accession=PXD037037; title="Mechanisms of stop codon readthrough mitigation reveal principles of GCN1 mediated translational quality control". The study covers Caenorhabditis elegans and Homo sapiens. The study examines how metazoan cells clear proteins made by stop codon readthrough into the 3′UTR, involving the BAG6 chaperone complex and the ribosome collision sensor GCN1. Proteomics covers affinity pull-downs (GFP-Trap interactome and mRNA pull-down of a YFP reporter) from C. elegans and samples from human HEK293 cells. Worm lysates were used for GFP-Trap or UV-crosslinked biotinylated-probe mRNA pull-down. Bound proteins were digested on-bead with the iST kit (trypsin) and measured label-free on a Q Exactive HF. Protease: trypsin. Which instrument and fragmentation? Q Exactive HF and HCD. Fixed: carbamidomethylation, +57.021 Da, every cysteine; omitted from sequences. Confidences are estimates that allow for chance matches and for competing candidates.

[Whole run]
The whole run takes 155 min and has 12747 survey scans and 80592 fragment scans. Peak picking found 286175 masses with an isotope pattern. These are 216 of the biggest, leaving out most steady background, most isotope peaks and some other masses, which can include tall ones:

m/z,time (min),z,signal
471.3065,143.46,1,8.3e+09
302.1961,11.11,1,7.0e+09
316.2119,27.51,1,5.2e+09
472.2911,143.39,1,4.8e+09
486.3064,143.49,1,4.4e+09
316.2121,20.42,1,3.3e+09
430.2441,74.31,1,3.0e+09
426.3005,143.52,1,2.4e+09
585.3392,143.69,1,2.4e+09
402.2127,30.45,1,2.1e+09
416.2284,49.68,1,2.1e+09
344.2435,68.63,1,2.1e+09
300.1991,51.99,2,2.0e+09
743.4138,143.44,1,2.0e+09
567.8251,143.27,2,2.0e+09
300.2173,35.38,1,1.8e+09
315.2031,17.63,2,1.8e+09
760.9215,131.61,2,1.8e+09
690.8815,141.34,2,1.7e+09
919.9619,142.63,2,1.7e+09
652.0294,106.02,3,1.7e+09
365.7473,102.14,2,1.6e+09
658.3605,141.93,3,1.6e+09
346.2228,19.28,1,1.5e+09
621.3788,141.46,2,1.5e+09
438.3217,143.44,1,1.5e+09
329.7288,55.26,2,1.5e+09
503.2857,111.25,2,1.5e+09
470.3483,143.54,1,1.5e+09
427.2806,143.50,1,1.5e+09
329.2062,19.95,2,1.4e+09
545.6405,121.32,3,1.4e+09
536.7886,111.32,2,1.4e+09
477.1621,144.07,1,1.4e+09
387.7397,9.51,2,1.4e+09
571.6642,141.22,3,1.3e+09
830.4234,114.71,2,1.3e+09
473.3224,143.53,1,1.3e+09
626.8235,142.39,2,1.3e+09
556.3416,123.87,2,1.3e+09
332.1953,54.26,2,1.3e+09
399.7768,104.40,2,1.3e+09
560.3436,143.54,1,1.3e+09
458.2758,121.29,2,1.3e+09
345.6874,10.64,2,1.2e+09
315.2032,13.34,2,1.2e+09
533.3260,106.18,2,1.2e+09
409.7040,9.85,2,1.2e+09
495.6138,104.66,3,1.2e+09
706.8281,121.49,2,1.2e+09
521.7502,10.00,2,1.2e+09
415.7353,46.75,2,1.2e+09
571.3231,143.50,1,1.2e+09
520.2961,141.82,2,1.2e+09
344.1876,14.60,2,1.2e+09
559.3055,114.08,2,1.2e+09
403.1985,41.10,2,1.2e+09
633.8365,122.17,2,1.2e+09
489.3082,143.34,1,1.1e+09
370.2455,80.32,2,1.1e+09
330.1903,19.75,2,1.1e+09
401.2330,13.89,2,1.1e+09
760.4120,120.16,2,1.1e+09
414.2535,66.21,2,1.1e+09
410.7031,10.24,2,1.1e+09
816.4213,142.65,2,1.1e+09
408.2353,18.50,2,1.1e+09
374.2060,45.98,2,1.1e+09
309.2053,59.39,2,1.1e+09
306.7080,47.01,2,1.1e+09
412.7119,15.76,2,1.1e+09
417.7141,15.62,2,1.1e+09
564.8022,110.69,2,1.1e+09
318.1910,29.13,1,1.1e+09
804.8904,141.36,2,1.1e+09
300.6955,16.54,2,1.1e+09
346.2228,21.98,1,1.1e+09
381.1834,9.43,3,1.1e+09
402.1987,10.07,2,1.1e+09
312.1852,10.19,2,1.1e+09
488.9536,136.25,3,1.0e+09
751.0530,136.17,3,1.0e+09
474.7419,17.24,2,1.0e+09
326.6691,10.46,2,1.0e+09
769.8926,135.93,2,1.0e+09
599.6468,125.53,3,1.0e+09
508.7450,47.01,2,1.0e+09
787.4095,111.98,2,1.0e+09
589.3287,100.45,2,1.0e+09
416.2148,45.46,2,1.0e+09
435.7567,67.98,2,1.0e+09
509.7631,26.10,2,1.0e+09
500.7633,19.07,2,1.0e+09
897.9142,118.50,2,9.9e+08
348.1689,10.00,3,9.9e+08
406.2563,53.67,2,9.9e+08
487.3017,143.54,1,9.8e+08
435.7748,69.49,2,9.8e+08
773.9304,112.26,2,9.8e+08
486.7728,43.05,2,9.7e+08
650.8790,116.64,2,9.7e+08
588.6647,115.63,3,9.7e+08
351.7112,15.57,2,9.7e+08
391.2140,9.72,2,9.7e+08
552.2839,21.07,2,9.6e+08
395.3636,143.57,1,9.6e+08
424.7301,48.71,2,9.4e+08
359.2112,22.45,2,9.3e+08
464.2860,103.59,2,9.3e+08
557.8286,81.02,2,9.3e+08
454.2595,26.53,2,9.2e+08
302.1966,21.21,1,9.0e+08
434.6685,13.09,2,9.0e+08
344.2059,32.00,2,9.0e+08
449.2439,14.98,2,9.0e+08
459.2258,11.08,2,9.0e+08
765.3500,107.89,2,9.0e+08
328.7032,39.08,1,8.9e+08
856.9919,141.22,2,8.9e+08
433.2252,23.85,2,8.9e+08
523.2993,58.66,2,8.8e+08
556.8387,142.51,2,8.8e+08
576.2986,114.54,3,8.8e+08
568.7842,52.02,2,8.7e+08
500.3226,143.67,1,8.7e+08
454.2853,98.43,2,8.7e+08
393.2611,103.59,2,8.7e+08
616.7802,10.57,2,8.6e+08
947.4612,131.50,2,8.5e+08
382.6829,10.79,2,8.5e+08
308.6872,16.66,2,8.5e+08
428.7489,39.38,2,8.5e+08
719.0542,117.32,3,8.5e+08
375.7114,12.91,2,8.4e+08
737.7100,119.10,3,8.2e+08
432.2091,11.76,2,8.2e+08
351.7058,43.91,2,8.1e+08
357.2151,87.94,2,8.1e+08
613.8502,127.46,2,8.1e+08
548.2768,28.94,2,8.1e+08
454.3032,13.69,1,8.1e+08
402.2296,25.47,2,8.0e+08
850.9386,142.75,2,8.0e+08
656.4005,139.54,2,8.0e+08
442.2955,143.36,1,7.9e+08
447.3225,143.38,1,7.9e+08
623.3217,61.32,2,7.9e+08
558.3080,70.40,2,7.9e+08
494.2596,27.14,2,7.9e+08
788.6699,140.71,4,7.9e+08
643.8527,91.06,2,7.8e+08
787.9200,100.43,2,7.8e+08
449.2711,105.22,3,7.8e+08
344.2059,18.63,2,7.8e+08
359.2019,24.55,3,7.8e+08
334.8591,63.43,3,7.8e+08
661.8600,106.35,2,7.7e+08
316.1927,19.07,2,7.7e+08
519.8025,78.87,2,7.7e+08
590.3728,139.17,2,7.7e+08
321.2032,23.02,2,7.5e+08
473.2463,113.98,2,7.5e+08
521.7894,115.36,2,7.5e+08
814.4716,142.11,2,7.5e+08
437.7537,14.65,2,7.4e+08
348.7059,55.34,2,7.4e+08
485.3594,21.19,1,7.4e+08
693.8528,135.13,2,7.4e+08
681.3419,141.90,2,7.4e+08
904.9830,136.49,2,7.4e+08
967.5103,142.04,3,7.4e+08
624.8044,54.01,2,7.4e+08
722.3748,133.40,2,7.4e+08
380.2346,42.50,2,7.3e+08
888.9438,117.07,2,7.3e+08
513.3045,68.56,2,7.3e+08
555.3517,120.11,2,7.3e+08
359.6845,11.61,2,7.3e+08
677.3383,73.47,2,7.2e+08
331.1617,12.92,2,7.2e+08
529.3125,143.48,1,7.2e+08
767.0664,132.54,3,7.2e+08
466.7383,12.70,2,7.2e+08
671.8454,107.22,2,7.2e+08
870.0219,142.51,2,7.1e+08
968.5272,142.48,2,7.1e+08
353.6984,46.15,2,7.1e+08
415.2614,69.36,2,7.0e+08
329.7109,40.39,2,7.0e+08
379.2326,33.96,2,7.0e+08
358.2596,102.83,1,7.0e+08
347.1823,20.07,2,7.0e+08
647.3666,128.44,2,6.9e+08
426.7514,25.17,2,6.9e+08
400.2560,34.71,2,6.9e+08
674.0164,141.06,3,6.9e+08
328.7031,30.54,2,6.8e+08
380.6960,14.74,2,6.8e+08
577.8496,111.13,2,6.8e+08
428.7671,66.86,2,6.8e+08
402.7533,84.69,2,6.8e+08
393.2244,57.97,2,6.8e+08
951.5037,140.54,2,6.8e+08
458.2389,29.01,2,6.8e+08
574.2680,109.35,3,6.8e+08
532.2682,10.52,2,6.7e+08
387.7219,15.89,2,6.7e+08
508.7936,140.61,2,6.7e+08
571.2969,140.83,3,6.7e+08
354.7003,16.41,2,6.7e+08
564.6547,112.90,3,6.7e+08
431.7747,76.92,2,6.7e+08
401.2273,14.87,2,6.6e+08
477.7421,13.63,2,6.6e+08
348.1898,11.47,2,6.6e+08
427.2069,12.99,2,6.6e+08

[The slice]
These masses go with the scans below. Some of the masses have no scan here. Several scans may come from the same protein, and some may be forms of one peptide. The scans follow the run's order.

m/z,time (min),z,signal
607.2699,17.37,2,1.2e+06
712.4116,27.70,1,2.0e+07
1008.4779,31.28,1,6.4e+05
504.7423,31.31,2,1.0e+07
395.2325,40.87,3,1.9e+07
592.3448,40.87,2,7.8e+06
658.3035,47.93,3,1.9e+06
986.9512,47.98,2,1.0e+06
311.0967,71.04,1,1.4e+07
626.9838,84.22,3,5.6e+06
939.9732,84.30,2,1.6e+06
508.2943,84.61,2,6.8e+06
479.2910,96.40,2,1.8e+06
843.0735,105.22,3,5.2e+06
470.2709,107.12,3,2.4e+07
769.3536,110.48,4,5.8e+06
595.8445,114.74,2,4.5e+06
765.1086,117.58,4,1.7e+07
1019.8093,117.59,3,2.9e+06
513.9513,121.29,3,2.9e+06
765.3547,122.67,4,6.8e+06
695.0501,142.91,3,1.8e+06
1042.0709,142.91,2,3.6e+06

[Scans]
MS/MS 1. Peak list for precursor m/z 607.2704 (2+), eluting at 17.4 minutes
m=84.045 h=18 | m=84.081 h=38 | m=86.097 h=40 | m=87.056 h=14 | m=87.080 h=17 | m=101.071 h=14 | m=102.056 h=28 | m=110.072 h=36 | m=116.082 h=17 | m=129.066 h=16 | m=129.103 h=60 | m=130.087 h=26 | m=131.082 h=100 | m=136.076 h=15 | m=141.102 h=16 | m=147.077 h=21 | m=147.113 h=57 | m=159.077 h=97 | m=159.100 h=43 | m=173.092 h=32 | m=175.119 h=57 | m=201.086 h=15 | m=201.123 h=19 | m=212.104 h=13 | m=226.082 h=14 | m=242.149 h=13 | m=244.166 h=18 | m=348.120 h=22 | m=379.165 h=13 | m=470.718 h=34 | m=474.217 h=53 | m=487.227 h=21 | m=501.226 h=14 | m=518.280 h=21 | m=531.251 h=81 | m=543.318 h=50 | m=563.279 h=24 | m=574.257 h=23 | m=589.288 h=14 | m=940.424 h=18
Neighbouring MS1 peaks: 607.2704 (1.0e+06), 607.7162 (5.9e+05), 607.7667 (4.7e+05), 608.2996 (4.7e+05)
Candidate: SADPNDIGCHK, highly likely, 90%
Source protein: Serine/threonine-protein kinase spk-1 (spk-1, Q03563)
Labelled peaks:
84.081: immonium K-NH3
86.097: immonium L/I
87.056: immonium N
110.072: immonium H
129.103: y1-H2O
130.087: y1-NH3
131.082: a2
147.113: y1
159.077: b2
470.718: y8^2
501.226: y4
940.424: y8

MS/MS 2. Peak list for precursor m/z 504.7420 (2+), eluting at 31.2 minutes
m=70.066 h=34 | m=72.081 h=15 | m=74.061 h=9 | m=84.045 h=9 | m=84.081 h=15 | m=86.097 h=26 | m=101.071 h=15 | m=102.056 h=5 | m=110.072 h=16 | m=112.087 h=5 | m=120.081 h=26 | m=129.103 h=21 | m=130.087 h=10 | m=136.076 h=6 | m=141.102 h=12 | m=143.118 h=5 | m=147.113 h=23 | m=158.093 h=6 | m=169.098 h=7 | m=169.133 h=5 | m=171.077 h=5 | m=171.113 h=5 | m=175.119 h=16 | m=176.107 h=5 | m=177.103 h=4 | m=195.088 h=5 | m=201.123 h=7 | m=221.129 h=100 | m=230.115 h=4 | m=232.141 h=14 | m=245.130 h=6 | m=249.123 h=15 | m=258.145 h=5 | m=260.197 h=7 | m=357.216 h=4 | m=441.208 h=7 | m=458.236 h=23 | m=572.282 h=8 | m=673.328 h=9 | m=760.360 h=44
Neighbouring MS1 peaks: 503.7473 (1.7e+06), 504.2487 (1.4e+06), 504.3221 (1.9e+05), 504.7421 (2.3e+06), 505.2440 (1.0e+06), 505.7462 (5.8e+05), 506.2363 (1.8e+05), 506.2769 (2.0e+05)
Candidate: TFSTNPEGR, almost certain, 99%
Source protein: Sugar phosphate transporter domain-containing protein (C29H12.2, Q18315)
Labelled peaks:
70.066: immonium P
74.061: a1
84.045: immonium E-H2O
102.056: immonium E
112.087: immonium R-NH3
120.081: immonium F
158.093: y1-NH3
175.119: y1
221.129: a2
232.141: y2
249.123: b2
441.208: y4-NH3
458.236: y4
572.282: y5
673.328: y6
760.360: y7

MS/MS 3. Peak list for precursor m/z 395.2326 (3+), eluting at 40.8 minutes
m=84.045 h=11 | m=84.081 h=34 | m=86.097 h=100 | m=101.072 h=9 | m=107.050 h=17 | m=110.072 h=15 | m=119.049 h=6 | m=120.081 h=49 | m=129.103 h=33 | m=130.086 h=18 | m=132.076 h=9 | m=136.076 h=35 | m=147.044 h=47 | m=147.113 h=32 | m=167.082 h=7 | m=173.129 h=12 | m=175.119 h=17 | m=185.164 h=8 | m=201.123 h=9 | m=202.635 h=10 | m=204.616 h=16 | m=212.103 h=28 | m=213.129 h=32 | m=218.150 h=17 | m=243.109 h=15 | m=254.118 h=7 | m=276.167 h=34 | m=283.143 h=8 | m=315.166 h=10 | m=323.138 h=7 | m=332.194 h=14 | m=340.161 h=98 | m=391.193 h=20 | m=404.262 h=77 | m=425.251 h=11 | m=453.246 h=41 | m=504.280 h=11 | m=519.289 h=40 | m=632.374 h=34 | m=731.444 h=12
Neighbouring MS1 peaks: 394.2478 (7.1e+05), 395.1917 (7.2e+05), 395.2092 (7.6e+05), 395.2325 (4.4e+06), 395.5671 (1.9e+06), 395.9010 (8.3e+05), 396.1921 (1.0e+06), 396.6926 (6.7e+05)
Candidate: PNQIVLDTRK, almost certain, 99%
Source protein: Elongation factor 2 (eef-2, P29691)
Labelled peaks:
84.045: immonium Q-NH3
84.081: immonium K-NH3
86.097: immonium L/I
101.072: immonium Q
129.103: y1-H2O
130.086: y1-NH3
147.113: y1
202.635: y3^2
212.103: b2
243.109: internal NQ
323.138: b3-NH3
340.161: b3
404.262: y3
425.251: a4
453.246: b4
519.289: y4
632.374: y5
731.444: y6

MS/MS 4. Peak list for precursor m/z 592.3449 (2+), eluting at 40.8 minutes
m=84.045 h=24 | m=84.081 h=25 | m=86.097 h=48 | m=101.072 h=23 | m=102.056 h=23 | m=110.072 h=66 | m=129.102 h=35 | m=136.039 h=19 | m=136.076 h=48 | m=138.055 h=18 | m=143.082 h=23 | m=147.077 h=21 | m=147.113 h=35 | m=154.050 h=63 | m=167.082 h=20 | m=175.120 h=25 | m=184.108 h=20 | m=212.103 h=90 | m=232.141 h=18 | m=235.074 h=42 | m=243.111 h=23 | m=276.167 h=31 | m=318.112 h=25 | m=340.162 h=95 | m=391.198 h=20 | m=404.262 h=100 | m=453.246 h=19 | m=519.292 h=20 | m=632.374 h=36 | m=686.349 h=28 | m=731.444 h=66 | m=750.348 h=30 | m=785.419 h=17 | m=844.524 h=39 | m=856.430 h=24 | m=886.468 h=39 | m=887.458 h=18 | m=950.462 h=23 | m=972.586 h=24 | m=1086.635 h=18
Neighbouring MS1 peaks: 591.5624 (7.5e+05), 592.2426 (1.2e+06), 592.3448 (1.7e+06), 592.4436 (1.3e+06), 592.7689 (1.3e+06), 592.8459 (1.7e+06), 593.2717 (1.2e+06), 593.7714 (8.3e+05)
Same neutral mass as scan 3, at another charge and at about the same time. Shared peaks include scan 3's b2, b3, b4, y1, y3, y4, y5 and y6.
Candidate: PNQIVLDTRK, almost certain, 99%
Source protein: Elongation factor 2 (eef-2, P29691)
Labelled peaks:
84.045: immonium Q-NH3
84.081: immonium K-NH3
86.097: immonium L/I
101.072: immonium Q
129.102: y1-H2O
147.113: y1
184.108: a2
212.103: b2
243.111: internal NQ
340.162: b3
404.262: y3
453.246: b4
519.292: y4
632.374: y5
731.444: y6
844.524: y7
972.586: y8
1086.635: y9

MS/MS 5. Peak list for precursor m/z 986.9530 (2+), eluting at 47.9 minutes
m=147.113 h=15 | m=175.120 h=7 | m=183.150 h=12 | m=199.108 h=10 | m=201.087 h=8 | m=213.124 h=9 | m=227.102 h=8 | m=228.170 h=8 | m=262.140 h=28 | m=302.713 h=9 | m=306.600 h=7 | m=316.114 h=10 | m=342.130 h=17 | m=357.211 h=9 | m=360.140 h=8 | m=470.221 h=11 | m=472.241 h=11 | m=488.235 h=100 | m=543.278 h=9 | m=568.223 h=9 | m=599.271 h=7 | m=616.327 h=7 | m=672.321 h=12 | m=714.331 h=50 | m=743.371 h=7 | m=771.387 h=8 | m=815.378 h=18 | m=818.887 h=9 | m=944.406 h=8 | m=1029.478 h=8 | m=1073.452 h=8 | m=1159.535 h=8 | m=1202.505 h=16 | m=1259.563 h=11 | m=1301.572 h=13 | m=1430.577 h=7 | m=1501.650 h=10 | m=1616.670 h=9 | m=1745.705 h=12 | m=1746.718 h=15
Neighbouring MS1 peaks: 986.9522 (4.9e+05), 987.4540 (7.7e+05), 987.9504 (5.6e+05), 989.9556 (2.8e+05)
Candidate: KVEDAEVEEETPEPEDK, almost certain, 99%
Source protein: Equilibrative nucleoside transporter 3 (ent-2, Q93871)
Labelled peaks:
147.113: y1
199.108: internal TP
201.087: internal AE
227.102: internal PE
228.170: b2
262.140: y2
316.114: internal EDA
342.130: internal PED
357.211: b3
360.140: internal EET
470.221: y4-H2O
472.241: b4
488.235: y4
543.278: b5
568.223: internal PEPED
599.271: y5-H2O
672.321: b6
714.331: y6
771.387: b7
815.378: y7
1029.478: b9
1073.452: y9
1202.505: y10
1259.563: b11
1301.572: y11
1501.650: y13
1616.670: y14
1745.705: y15
1746.718: y15 iso1

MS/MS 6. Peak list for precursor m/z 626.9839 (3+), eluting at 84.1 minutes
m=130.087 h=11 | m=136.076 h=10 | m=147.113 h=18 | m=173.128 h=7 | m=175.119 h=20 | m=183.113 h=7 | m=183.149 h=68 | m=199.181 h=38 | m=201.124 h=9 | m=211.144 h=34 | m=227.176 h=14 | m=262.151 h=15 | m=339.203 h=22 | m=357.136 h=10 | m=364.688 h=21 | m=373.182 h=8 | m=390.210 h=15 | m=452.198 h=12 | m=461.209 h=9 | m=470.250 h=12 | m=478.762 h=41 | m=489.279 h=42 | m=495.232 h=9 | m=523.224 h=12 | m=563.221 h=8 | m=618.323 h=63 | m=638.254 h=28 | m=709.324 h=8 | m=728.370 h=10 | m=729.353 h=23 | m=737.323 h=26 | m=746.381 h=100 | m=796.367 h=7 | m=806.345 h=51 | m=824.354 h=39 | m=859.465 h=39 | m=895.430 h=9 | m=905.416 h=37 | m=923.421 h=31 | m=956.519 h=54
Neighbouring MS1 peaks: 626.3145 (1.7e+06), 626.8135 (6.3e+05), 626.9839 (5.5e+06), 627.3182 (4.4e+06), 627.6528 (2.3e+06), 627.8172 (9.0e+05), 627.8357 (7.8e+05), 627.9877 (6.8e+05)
Candidate: GVNDHDVSVPLQEVQSR, almost certain, 99%
Source protein: Isoform a of Facilitated glucose transporter protein 1 (fgt-1, O44827-2)
Labelled peaks:
175.119: y1
183.149: internal PL-CO
211.144: internal PL
262.151: y2
339.203: internal PLQ
364.688: y6-H2O^2
373.182: y3-NH3
390.210: y3
470.250: y8-NH3^2
478.762: y8^2
489.279: y4
495.232: a5
523.224: b5
618.323: y5
638.254: b6
709.324: a7
728.370: y6-H2O
729.353: y6-NH3
737.323: b7
746.381: y6
806.345: b8-H2O
824.354: b8
859.465: y7
895.430: a9
905.416: b9-H2O
923.421: b9
956.519: y8

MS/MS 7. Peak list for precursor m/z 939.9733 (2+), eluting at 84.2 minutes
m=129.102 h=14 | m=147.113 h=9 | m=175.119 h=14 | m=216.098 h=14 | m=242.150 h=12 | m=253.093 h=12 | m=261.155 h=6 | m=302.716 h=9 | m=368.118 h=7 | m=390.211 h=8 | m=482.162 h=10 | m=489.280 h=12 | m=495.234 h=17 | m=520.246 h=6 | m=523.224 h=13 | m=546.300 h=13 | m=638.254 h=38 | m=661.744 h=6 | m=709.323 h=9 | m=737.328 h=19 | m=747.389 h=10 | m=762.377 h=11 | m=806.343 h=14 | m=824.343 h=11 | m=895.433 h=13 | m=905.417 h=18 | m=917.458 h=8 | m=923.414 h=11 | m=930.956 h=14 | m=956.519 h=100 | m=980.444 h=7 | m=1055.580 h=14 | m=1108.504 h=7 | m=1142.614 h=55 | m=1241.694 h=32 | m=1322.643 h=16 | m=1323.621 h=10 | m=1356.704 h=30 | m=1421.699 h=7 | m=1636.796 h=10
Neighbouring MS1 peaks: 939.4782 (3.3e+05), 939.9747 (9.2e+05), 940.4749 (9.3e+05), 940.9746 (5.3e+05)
The same neutral mass as scan 6, in a different charge state and at about the same time. Shared peaks include that scan's b6, b7, b8, b9, y1, y3, y4 and y8.
Candidate: GVNDHDVSVPLQEVQSR, almost certain, 99%
Source protein: Isoform a of Facilitated glucose transporter protein 1 (fgt-1, O44827-2)
Labelled peaks:
129.102: a2
175.119: y1
216.098: internal QS
242.150: internal LQ
253.093: internal DH
368.118: internal DHD
390.211: y3
482.162: internal NDHD
489.280: y4
495.234: a5
523.224: b5
638.254: b6
709.323: a7
737.328: b7
747.389: y13^2
806.343: b8-H2O
824.343: b8
895.433: a9
905.417: b9-H2O
923.414: b9
930.956: parent-H2O^2
956.519: y8
1055.580: y9
1142.614: y10
1241.694: y11
1356.704: y12

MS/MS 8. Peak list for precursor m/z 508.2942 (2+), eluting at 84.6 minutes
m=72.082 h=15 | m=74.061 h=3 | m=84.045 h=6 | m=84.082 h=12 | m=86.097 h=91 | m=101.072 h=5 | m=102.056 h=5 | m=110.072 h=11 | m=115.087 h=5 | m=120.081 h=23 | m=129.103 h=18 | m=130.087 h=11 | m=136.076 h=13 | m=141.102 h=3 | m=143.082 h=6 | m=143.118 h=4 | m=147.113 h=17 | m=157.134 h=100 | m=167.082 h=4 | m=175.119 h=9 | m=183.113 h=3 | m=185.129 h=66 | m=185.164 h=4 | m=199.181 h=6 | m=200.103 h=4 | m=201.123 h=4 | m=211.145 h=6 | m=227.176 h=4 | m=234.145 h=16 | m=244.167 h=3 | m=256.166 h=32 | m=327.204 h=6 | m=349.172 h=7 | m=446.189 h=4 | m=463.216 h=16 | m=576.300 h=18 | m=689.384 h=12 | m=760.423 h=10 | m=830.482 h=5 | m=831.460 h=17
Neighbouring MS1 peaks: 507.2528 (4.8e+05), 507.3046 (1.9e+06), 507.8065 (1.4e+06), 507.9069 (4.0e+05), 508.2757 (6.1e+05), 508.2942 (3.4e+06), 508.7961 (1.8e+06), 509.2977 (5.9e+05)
Candidate: ALAALLNDSK, almost certain, 99%
Source protein: Regulator of nonsense transcripts 1 (smg-2, O76512)
Labelled peaks:
84.082: immonium K-NH3
86.097: immonium L/I
115.087: internal AA-CO
129.103: y1-H2O
130.087: y1-NH3
143.082: internal AA
147.113: y1
157.134: a2
185.129: b2
199.181: internal LL-CO
227.176: internal LL
234.145: y2
256.166: b3
327.204: b4
349.172: y3
446.189: y4-NH3
463.216: y4
576.300: y5
689.384: y6
760.423: y7
831.460: y8

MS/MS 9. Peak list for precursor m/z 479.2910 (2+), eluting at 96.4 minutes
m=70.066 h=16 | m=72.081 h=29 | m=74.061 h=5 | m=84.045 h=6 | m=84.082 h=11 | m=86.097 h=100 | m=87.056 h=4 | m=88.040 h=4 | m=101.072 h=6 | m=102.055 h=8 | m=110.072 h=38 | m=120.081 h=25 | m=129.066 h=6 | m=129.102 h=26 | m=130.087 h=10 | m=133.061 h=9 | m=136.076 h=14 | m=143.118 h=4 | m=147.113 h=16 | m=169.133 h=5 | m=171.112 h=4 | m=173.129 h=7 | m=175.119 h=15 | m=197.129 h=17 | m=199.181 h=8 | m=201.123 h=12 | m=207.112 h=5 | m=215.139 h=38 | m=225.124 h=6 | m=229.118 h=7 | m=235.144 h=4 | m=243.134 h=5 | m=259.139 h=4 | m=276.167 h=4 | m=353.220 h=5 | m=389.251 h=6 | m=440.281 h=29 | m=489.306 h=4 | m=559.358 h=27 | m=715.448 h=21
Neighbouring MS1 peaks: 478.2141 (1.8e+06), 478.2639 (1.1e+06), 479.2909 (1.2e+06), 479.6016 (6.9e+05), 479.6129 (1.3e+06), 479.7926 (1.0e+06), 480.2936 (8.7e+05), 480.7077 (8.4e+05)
Candidate: EIGVGLITR, almost certain, 98%
Source protein: Fatty acid-binding protein homolog 7 (lbp-7, O02323)
Labelled peaks:
72.081: immonium V
74.061: immonium T
84.045: immonium E-H2O
86.097: immonium L/I
102.055: a1
143.118: internal IG-CO
171.112: internal IG
175.119: y1
215.139: a2
225.124: b2-H2O
243.134: b2
259.139: y2-NH3
276.167: y2
389.251: y3
559.358: y5
715.448: y7

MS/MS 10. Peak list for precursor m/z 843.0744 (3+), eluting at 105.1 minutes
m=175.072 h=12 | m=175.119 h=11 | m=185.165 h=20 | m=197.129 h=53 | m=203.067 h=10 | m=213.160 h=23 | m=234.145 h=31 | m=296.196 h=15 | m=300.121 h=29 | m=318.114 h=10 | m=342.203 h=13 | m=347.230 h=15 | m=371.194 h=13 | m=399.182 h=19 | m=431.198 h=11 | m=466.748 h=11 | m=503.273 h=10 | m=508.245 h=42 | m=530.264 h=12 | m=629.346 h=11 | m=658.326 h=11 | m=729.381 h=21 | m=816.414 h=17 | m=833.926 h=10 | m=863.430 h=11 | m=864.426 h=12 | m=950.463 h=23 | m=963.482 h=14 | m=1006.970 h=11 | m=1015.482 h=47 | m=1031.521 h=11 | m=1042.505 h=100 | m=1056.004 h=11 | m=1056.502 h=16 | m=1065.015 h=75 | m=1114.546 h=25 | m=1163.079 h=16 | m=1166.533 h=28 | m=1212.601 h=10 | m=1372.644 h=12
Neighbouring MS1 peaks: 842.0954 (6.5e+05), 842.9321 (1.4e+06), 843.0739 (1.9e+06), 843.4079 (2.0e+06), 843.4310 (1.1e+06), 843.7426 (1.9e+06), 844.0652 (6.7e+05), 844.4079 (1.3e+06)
Candidate: SDPVVSYRETVQSESN[+0.9840]QICLSK, about even, 60% / SDPVVSYRETVQSESNQ[+0.9840]ICLSK, less likely, 25%
Source protein: Elongation factor 2 (eef-2, P29691)
Labelled peaks (top candidate):
175.072: a2
197.129: internal PV
203.067: b2
234.145: y2
296.196: internal PVV
300.121: b3
347.230: y3
371.194: a4
399.182: b4
508.245: b9-H2O^2
863.430: y7
864.426: y7 iso1
950.463: y8
1006.970: y17-NH3^2
1015.482: y17^2
1056.004: y18-H2O^2
1056.502: y18-NH3^2
1065.015: y18^2
1114.546: y19^2
1163.079: y20^2
1166.533: y10

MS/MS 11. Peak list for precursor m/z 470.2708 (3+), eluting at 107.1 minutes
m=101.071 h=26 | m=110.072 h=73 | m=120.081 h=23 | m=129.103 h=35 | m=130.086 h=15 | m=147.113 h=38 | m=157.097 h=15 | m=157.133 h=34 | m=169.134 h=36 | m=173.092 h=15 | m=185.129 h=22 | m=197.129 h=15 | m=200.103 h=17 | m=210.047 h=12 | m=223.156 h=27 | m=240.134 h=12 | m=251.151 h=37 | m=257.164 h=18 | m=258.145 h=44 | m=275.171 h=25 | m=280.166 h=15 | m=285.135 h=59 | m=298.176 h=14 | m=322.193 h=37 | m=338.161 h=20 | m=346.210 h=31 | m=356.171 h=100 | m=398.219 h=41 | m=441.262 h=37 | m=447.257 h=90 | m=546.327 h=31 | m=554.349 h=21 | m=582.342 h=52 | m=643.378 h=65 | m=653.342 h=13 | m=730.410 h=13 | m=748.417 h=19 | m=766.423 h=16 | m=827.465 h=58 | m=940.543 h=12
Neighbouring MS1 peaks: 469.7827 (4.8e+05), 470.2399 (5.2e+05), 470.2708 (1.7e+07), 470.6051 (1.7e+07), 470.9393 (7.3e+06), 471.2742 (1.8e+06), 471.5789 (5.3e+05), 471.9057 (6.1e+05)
Candidate: IAFHLPSPVTAQK, almost certain, 99%
Source protein: Elongation factor 2 (eef-2, P29691)
Labelled peaks:
101.071: immonium Q
110.072: immonium H
120.081: immonium F
129.103: y1-H2O
130.086: y1-NH3
147.113: y1
157.133: a2
169.134: internal PV-CO
173.092: internal TA
185.129: b2
197.129: internal PV
200.103: internal AQ
223.156: internal HL-CO
251.151: internal HL
258.145: y2-NH3
275.171: y2
280.166: internal LPS-H2O
285.135: internal FH
298.176: internal LPS
322.193: y6^2
346.210: y3
356.171: internal AFH
398.219: internal FHL
447.257: y4
546.327: y5
554.349: a5
582.342: b5
643.378: y6
730.410: y7
748.417: b7-H2O
766.423: b7
827.465: y8
940.543: y9

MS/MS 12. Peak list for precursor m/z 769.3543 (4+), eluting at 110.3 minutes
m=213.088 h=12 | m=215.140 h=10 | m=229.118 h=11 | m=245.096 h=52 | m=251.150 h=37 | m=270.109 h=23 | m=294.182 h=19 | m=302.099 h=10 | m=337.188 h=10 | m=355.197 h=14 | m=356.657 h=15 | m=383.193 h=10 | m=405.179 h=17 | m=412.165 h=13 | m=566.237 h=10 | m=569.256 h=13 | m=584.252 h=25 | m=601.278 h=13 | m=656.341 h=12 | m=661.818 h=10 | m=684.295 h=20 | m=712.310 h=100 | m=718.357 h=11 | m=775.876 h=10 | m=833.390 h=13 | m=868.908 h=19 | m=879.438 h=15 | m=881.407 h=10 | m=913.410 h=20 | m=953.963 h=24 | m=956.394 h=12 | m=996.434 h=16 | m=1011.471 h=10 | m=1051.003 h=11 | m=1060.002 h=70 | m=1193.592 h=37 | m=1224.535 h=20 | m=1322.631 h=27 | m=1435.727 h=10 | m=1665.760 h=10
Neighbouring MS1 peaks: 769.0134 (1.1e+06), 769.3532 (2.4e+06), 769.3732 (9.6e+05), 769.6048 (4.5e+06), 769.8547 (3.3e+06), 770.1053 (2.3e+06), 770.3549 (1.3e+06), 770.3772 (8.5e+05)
Candidate: no confident match

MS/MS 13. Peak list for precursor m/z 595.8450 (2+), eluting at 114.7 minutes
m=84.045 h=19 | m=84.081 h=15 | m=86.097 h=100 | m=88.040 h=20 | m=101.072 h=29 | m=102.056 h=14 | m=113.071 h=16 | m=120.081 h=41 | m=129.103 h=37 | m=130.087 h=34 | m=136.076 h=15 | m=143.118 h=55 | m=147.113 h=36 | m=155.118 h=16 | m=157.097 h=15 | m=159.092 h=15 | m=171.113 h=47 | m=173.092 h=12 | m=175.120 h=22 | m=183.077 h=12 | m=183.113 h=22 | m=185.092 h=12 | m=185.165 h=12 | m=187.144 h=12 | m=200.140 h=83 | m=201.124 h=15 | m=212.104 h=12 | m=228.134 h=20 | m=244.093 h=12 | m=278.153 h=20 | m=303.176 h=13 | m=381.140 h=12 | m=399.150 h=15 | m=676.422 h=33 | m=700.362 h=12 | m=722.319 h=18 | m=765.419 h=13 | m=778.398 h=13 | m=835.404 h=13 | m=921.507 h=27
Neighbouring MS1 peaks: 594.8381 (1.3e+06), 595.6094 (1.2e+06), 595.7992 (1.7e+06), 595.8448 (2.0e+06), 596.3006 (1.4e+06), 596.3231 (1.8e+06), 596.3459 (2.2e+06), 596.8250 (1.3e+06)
Candidate: GLVGVDQYLVK, more likely than not, 75%
Source protein: Elongation factor 2 (eef-2, P29691), if the peptide is right
Labelled peaks:
84.045: immonium Q-NH3
84.081: immonium K-NH3
86.097: immonium L/I
88.040: immonium D
101.072: immonium Q
129.103: y1-H2O
130.087: y1-NH3
136.076: immonium Y
143.118: a2
147.113: y1
171.113: b2
765.419: y6
921.507: y8

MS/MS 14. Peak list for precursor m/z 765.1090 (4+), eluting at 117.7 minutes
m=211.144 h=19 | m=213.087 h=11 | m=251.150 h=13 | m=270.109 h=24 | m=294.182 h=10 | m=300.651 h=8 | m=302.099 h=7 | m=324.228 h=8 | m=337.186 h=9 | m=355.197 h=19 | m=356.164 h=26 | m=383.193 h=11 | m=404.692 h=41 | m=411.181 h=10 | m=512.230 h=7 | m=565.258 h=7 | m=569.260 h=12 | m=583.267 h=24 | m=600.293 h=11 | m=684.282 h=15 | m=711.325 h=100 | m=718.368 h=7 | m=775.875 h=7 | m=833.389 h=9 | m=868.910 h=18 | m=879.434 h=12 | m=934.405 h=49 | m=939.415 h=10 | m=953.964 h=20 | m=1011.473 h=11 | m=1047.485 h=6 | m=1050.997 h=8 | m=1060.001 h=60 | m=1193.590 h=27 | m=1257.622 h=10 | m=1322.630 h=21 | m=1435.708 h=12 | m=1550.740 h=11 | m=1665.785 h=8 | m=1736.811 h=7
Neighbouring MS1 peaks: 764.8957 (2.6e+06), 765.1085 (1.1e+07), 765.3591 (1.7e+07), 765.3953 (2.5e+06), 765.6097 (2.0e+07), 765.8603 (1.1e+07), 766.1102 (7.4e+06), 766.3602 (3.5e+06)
Candidate: LHCTAQPMPDGLADDIEGGTVNARDEFK, almost certain, 99%
Source protein: Elongation factor 2 (eef-2, P29691)
Labelled peaks:
213.087: internal PD
251.150: b2
270.109: internal PDG
294.182: y2
302.099: internal ADD
356.164: b6^2
383.193: y6^2
404.692: b7^2
411.181: b3
512.230: b4
565.258: b5-H2O
569.260: internal PDGLAD
583.267: b5
711.325: b6
718.368: y13^2
775.875: y14^2
833.389: y15^2
868.910: y16^2
879.434: y7
939.415: b8
953.964: y18^2
1011.473: y19^2
1050.997: y20-H2O^2
1060.001: y20^2
1193.590: y11
1322.630: y12
1435.708: y13
1550.740: y14
1665.785: y15
1736.811: y16

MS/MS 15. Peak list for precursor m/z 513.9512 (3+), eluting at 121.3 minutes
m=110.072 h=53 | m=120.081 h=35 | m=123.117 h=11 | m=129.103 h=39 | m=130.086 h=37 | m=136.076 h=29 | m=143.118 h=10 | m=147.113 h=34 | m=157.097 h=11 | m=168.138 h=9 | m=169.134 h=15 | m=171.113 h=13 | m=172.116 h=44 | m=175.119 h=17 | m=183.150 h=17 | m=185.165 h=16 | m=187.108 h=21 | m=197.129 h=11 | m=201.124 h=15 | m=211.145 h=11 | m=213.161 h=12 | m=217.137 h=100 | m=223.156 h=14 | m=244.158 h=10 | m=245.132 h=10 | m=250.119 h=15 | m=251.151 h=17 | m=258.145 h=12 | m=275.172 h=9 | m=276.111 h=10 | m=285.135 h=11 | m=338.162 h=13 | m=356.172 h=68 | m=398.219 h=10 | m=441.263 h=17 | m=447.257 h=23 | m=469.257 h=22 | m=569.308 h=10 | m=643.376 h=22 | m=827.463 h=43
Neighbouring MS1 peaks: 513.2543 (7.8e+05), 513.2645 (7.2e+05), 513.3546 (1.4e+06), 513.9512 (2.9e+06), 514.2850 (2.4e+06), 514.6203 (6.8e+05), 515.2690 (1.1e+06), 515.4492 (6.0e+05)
Compared with scan 11, the neutral mass is about 131.04 Da heavier. Shared peaks include scan 11's y1, y2, y4, y6 and y8.
Candidate: MIAFHLPSPVTAQK, highly likely, 90%
Source protein: Elongation factor 2 (eef-2, P29691)
Labelled peaks:
110.072: immonium H
120.081: immonium F
129.103: y1-H2O
130.086: y1-NH3
147.113: y1
169.134: internal PV-CO
183.150: internal LP-CO
197.129: internal PV
201.124: internal VT
211.145: internal LP
217.137: a2
223.156: internal HL-CO
245.132: b2
251.151: internal HL
258.145: y2-NH3
275.172: y2
285.135: internal FH
356.172: internal AFH
398.219: internal FHL
447.257: y4
469.257: internal IAFH
643.376: y6
827.463: y8

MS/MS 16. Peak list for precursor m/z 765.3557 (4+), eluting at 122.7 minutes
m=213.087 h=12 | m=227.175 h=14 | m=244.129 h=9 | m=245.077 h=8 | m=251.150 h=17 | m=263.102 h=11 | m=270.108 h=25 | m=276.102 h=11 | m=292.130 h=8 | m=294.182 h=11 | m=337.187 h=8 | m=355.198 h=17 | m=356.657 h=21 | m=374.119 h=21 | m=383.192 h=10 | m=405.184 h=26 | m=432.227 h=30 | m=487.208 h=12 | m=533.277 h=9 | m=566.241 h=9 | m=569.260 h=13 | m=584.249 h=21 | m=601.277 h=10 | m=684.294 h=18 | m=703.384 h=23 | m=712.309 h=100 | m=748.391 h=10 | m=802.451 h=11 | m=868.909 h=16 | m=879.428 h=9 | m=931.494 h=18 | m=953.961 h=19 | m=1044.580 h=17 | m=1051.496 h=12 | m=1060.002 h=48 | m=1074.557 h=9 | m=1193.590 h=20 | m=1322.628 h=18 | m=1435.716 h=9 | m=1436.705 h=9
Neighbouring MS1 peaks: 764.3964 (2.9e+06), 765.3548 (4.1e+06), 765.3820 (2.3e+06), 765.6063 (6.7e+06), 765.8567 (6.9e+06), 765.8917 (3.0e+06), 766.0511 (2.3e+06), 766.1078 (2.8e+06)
Candidate: unassigned

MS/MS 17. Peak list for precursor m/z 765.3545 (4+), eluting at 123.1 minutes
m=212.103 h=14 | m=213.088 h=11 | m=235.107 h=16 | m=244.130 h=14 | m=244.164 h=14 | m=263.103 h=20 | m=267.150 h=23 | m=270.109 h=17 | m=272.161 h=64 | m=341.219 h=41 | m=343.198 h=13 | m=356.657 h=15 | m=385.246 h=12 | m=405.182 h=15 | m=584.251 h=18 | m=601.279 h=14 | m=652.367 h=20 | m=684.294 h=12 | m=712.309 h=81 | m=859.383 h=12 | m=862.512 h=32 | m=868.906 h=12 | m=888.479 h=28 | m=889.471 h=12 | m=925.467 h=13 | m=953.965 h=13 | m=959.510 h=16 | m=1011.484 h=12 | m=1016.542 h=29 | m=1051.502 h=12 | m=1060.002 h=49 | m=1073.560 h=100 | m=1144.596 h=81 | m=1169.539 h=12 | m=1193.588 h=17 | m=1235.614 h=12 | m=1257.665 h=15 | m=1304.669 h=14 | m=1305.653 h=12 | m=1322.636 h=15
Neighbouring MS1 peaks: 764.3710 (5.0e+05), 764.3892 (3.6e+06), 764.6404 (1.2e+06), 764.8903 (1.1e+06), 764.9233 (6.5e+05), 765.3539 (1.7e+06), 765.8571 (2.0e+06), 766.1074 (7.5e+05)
Candidate: unidentified

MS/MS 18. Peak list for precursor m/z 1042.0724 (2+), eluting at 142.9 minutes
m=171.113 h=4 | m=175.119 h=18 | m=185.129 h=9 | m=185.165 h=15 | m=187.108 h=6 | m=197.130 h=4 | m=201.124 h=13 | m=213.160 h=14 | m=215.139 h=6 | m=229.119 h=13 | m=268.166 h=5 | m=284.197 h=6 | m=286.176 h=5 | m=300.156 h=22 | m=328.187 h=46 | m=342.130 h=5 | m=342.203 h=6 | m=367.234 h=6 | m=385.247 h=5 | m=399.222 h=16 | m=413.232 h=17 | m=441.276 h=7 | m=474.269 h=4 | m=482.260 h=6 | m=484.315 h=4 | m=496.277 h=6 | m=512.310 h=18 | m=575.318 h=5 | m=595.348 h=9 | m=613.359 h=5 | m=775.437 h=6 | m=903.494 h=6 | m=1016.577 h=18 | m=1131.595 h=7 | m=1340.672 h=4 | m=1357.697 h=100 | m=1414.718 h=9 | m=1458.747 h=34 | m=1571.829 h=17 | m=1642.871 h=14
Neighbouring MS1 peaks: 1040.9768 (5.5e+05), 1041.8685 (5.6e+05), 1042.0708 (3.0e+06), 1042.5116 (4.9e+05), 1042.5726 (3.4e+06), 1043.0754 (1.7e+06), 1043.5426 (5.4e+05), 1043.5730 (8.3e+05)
Candidate: VIDIALTPEDIQSLTALDR, almost certain, 99%
Source protein: NADP-dependent oxidoreductase domain-containing protein (CELE_F53F1.2, P91997)
Labelled peaks:
175.119: y1
185.129: internal IA
185.165: a2
197.130: internal LT-H2O
201.124: internal SL
213.160: b2
215.139: internal LT
229.119: internal ID
268.166: internal ALT-H2O
286.176: internal ALT
300.156: internal DIA
328.187: b3
342.130: internal PED
342.203: internal IDI
441.276: b4
474.269: y4
484.315: a5
512.310: b5
575.318: y5
775.437: y7
903.494: y8
1016.577: y9
1131.595: y10
1340.672: y12-NH3
1357.697: y12
1458.747: y13
1571.829: y14
1642.871: y15

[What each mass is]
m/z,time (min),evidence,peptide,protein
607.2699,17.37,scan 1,SADPNDIGCHK,spk-1
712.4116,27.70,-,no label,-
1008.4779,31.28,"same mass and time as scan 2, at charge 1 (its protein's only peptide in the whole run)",TFSTNPEGR,C29H12.2 (rests on one peptide)
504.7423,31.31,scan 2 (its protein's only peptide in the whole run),TFSTNPEGR,C29H12.2 (rests on one peptide)
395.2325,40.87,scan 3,PNQIVLDTRK,eef-2
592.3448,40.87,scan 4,PNQIVLDTRK,eef-2
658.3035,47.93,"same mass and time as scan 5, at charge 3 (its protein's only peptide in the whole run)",KVEDAEVEEETPEPEDK,ent-2 (rests on one peptide)
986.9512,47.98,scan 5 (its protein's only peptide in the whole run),KVEDAEVEEETPEPEDK,ent-2 (rests on one peptide)
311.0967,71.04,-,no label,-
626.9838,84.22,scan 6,GVNDHDVSVPLQEVQSR,fgt-1
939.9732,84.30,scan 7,GVNDHDVSVPLQEVQSR,fgt-1
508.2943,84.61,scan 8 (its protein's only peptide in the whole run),ALAALLNDSK,smg-2 (rests on one peptide)
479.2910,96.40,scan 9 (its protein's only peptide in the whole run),EIGVGLITR,lbp-7 (rests on one peptide)
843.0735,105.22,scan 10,SDPVVSYRETVQSESN[+0.9840]QICLSK (site uncertain),eef-2
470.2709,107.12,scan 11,IAFHLPSPVTAQK,eef-2
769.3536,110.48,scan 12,no label,-
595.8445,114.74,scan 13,GLVGVDQYLVK (uncertain),"eef-2, if the peptide is right"
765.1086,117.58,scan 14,LHCTAQPMPDGLADDIEGGTVNARDEFK,eef-2
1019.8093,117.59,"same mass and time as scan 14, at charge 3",LHCTAQPMPDGLADDIEGGTVNARDEFK,eef-2
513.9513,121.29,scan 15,MIAFHLPSPVTAQK,eef-2
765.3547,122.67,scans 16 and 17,no label,-
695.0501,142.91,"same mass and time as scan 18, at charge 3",VIDIALTPEDIQSLTALDR,NADP-dependent oxidoreductase domain-containing protein (P91997)
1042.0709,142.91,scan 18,VIDIALTPEDIQSLTALDR,NADP-dependent oxidoreductase domain-containing protein (P91997)

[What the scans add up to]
- Scans 3, 4, 10, 11, 14 and 15: 5 peptides of Elongation factor 2 (eef-2, P29691). These scans cover residues 347-360, 567-588, 596-623 and 825-834 of its 852 residues. Scan 13 may belong here too.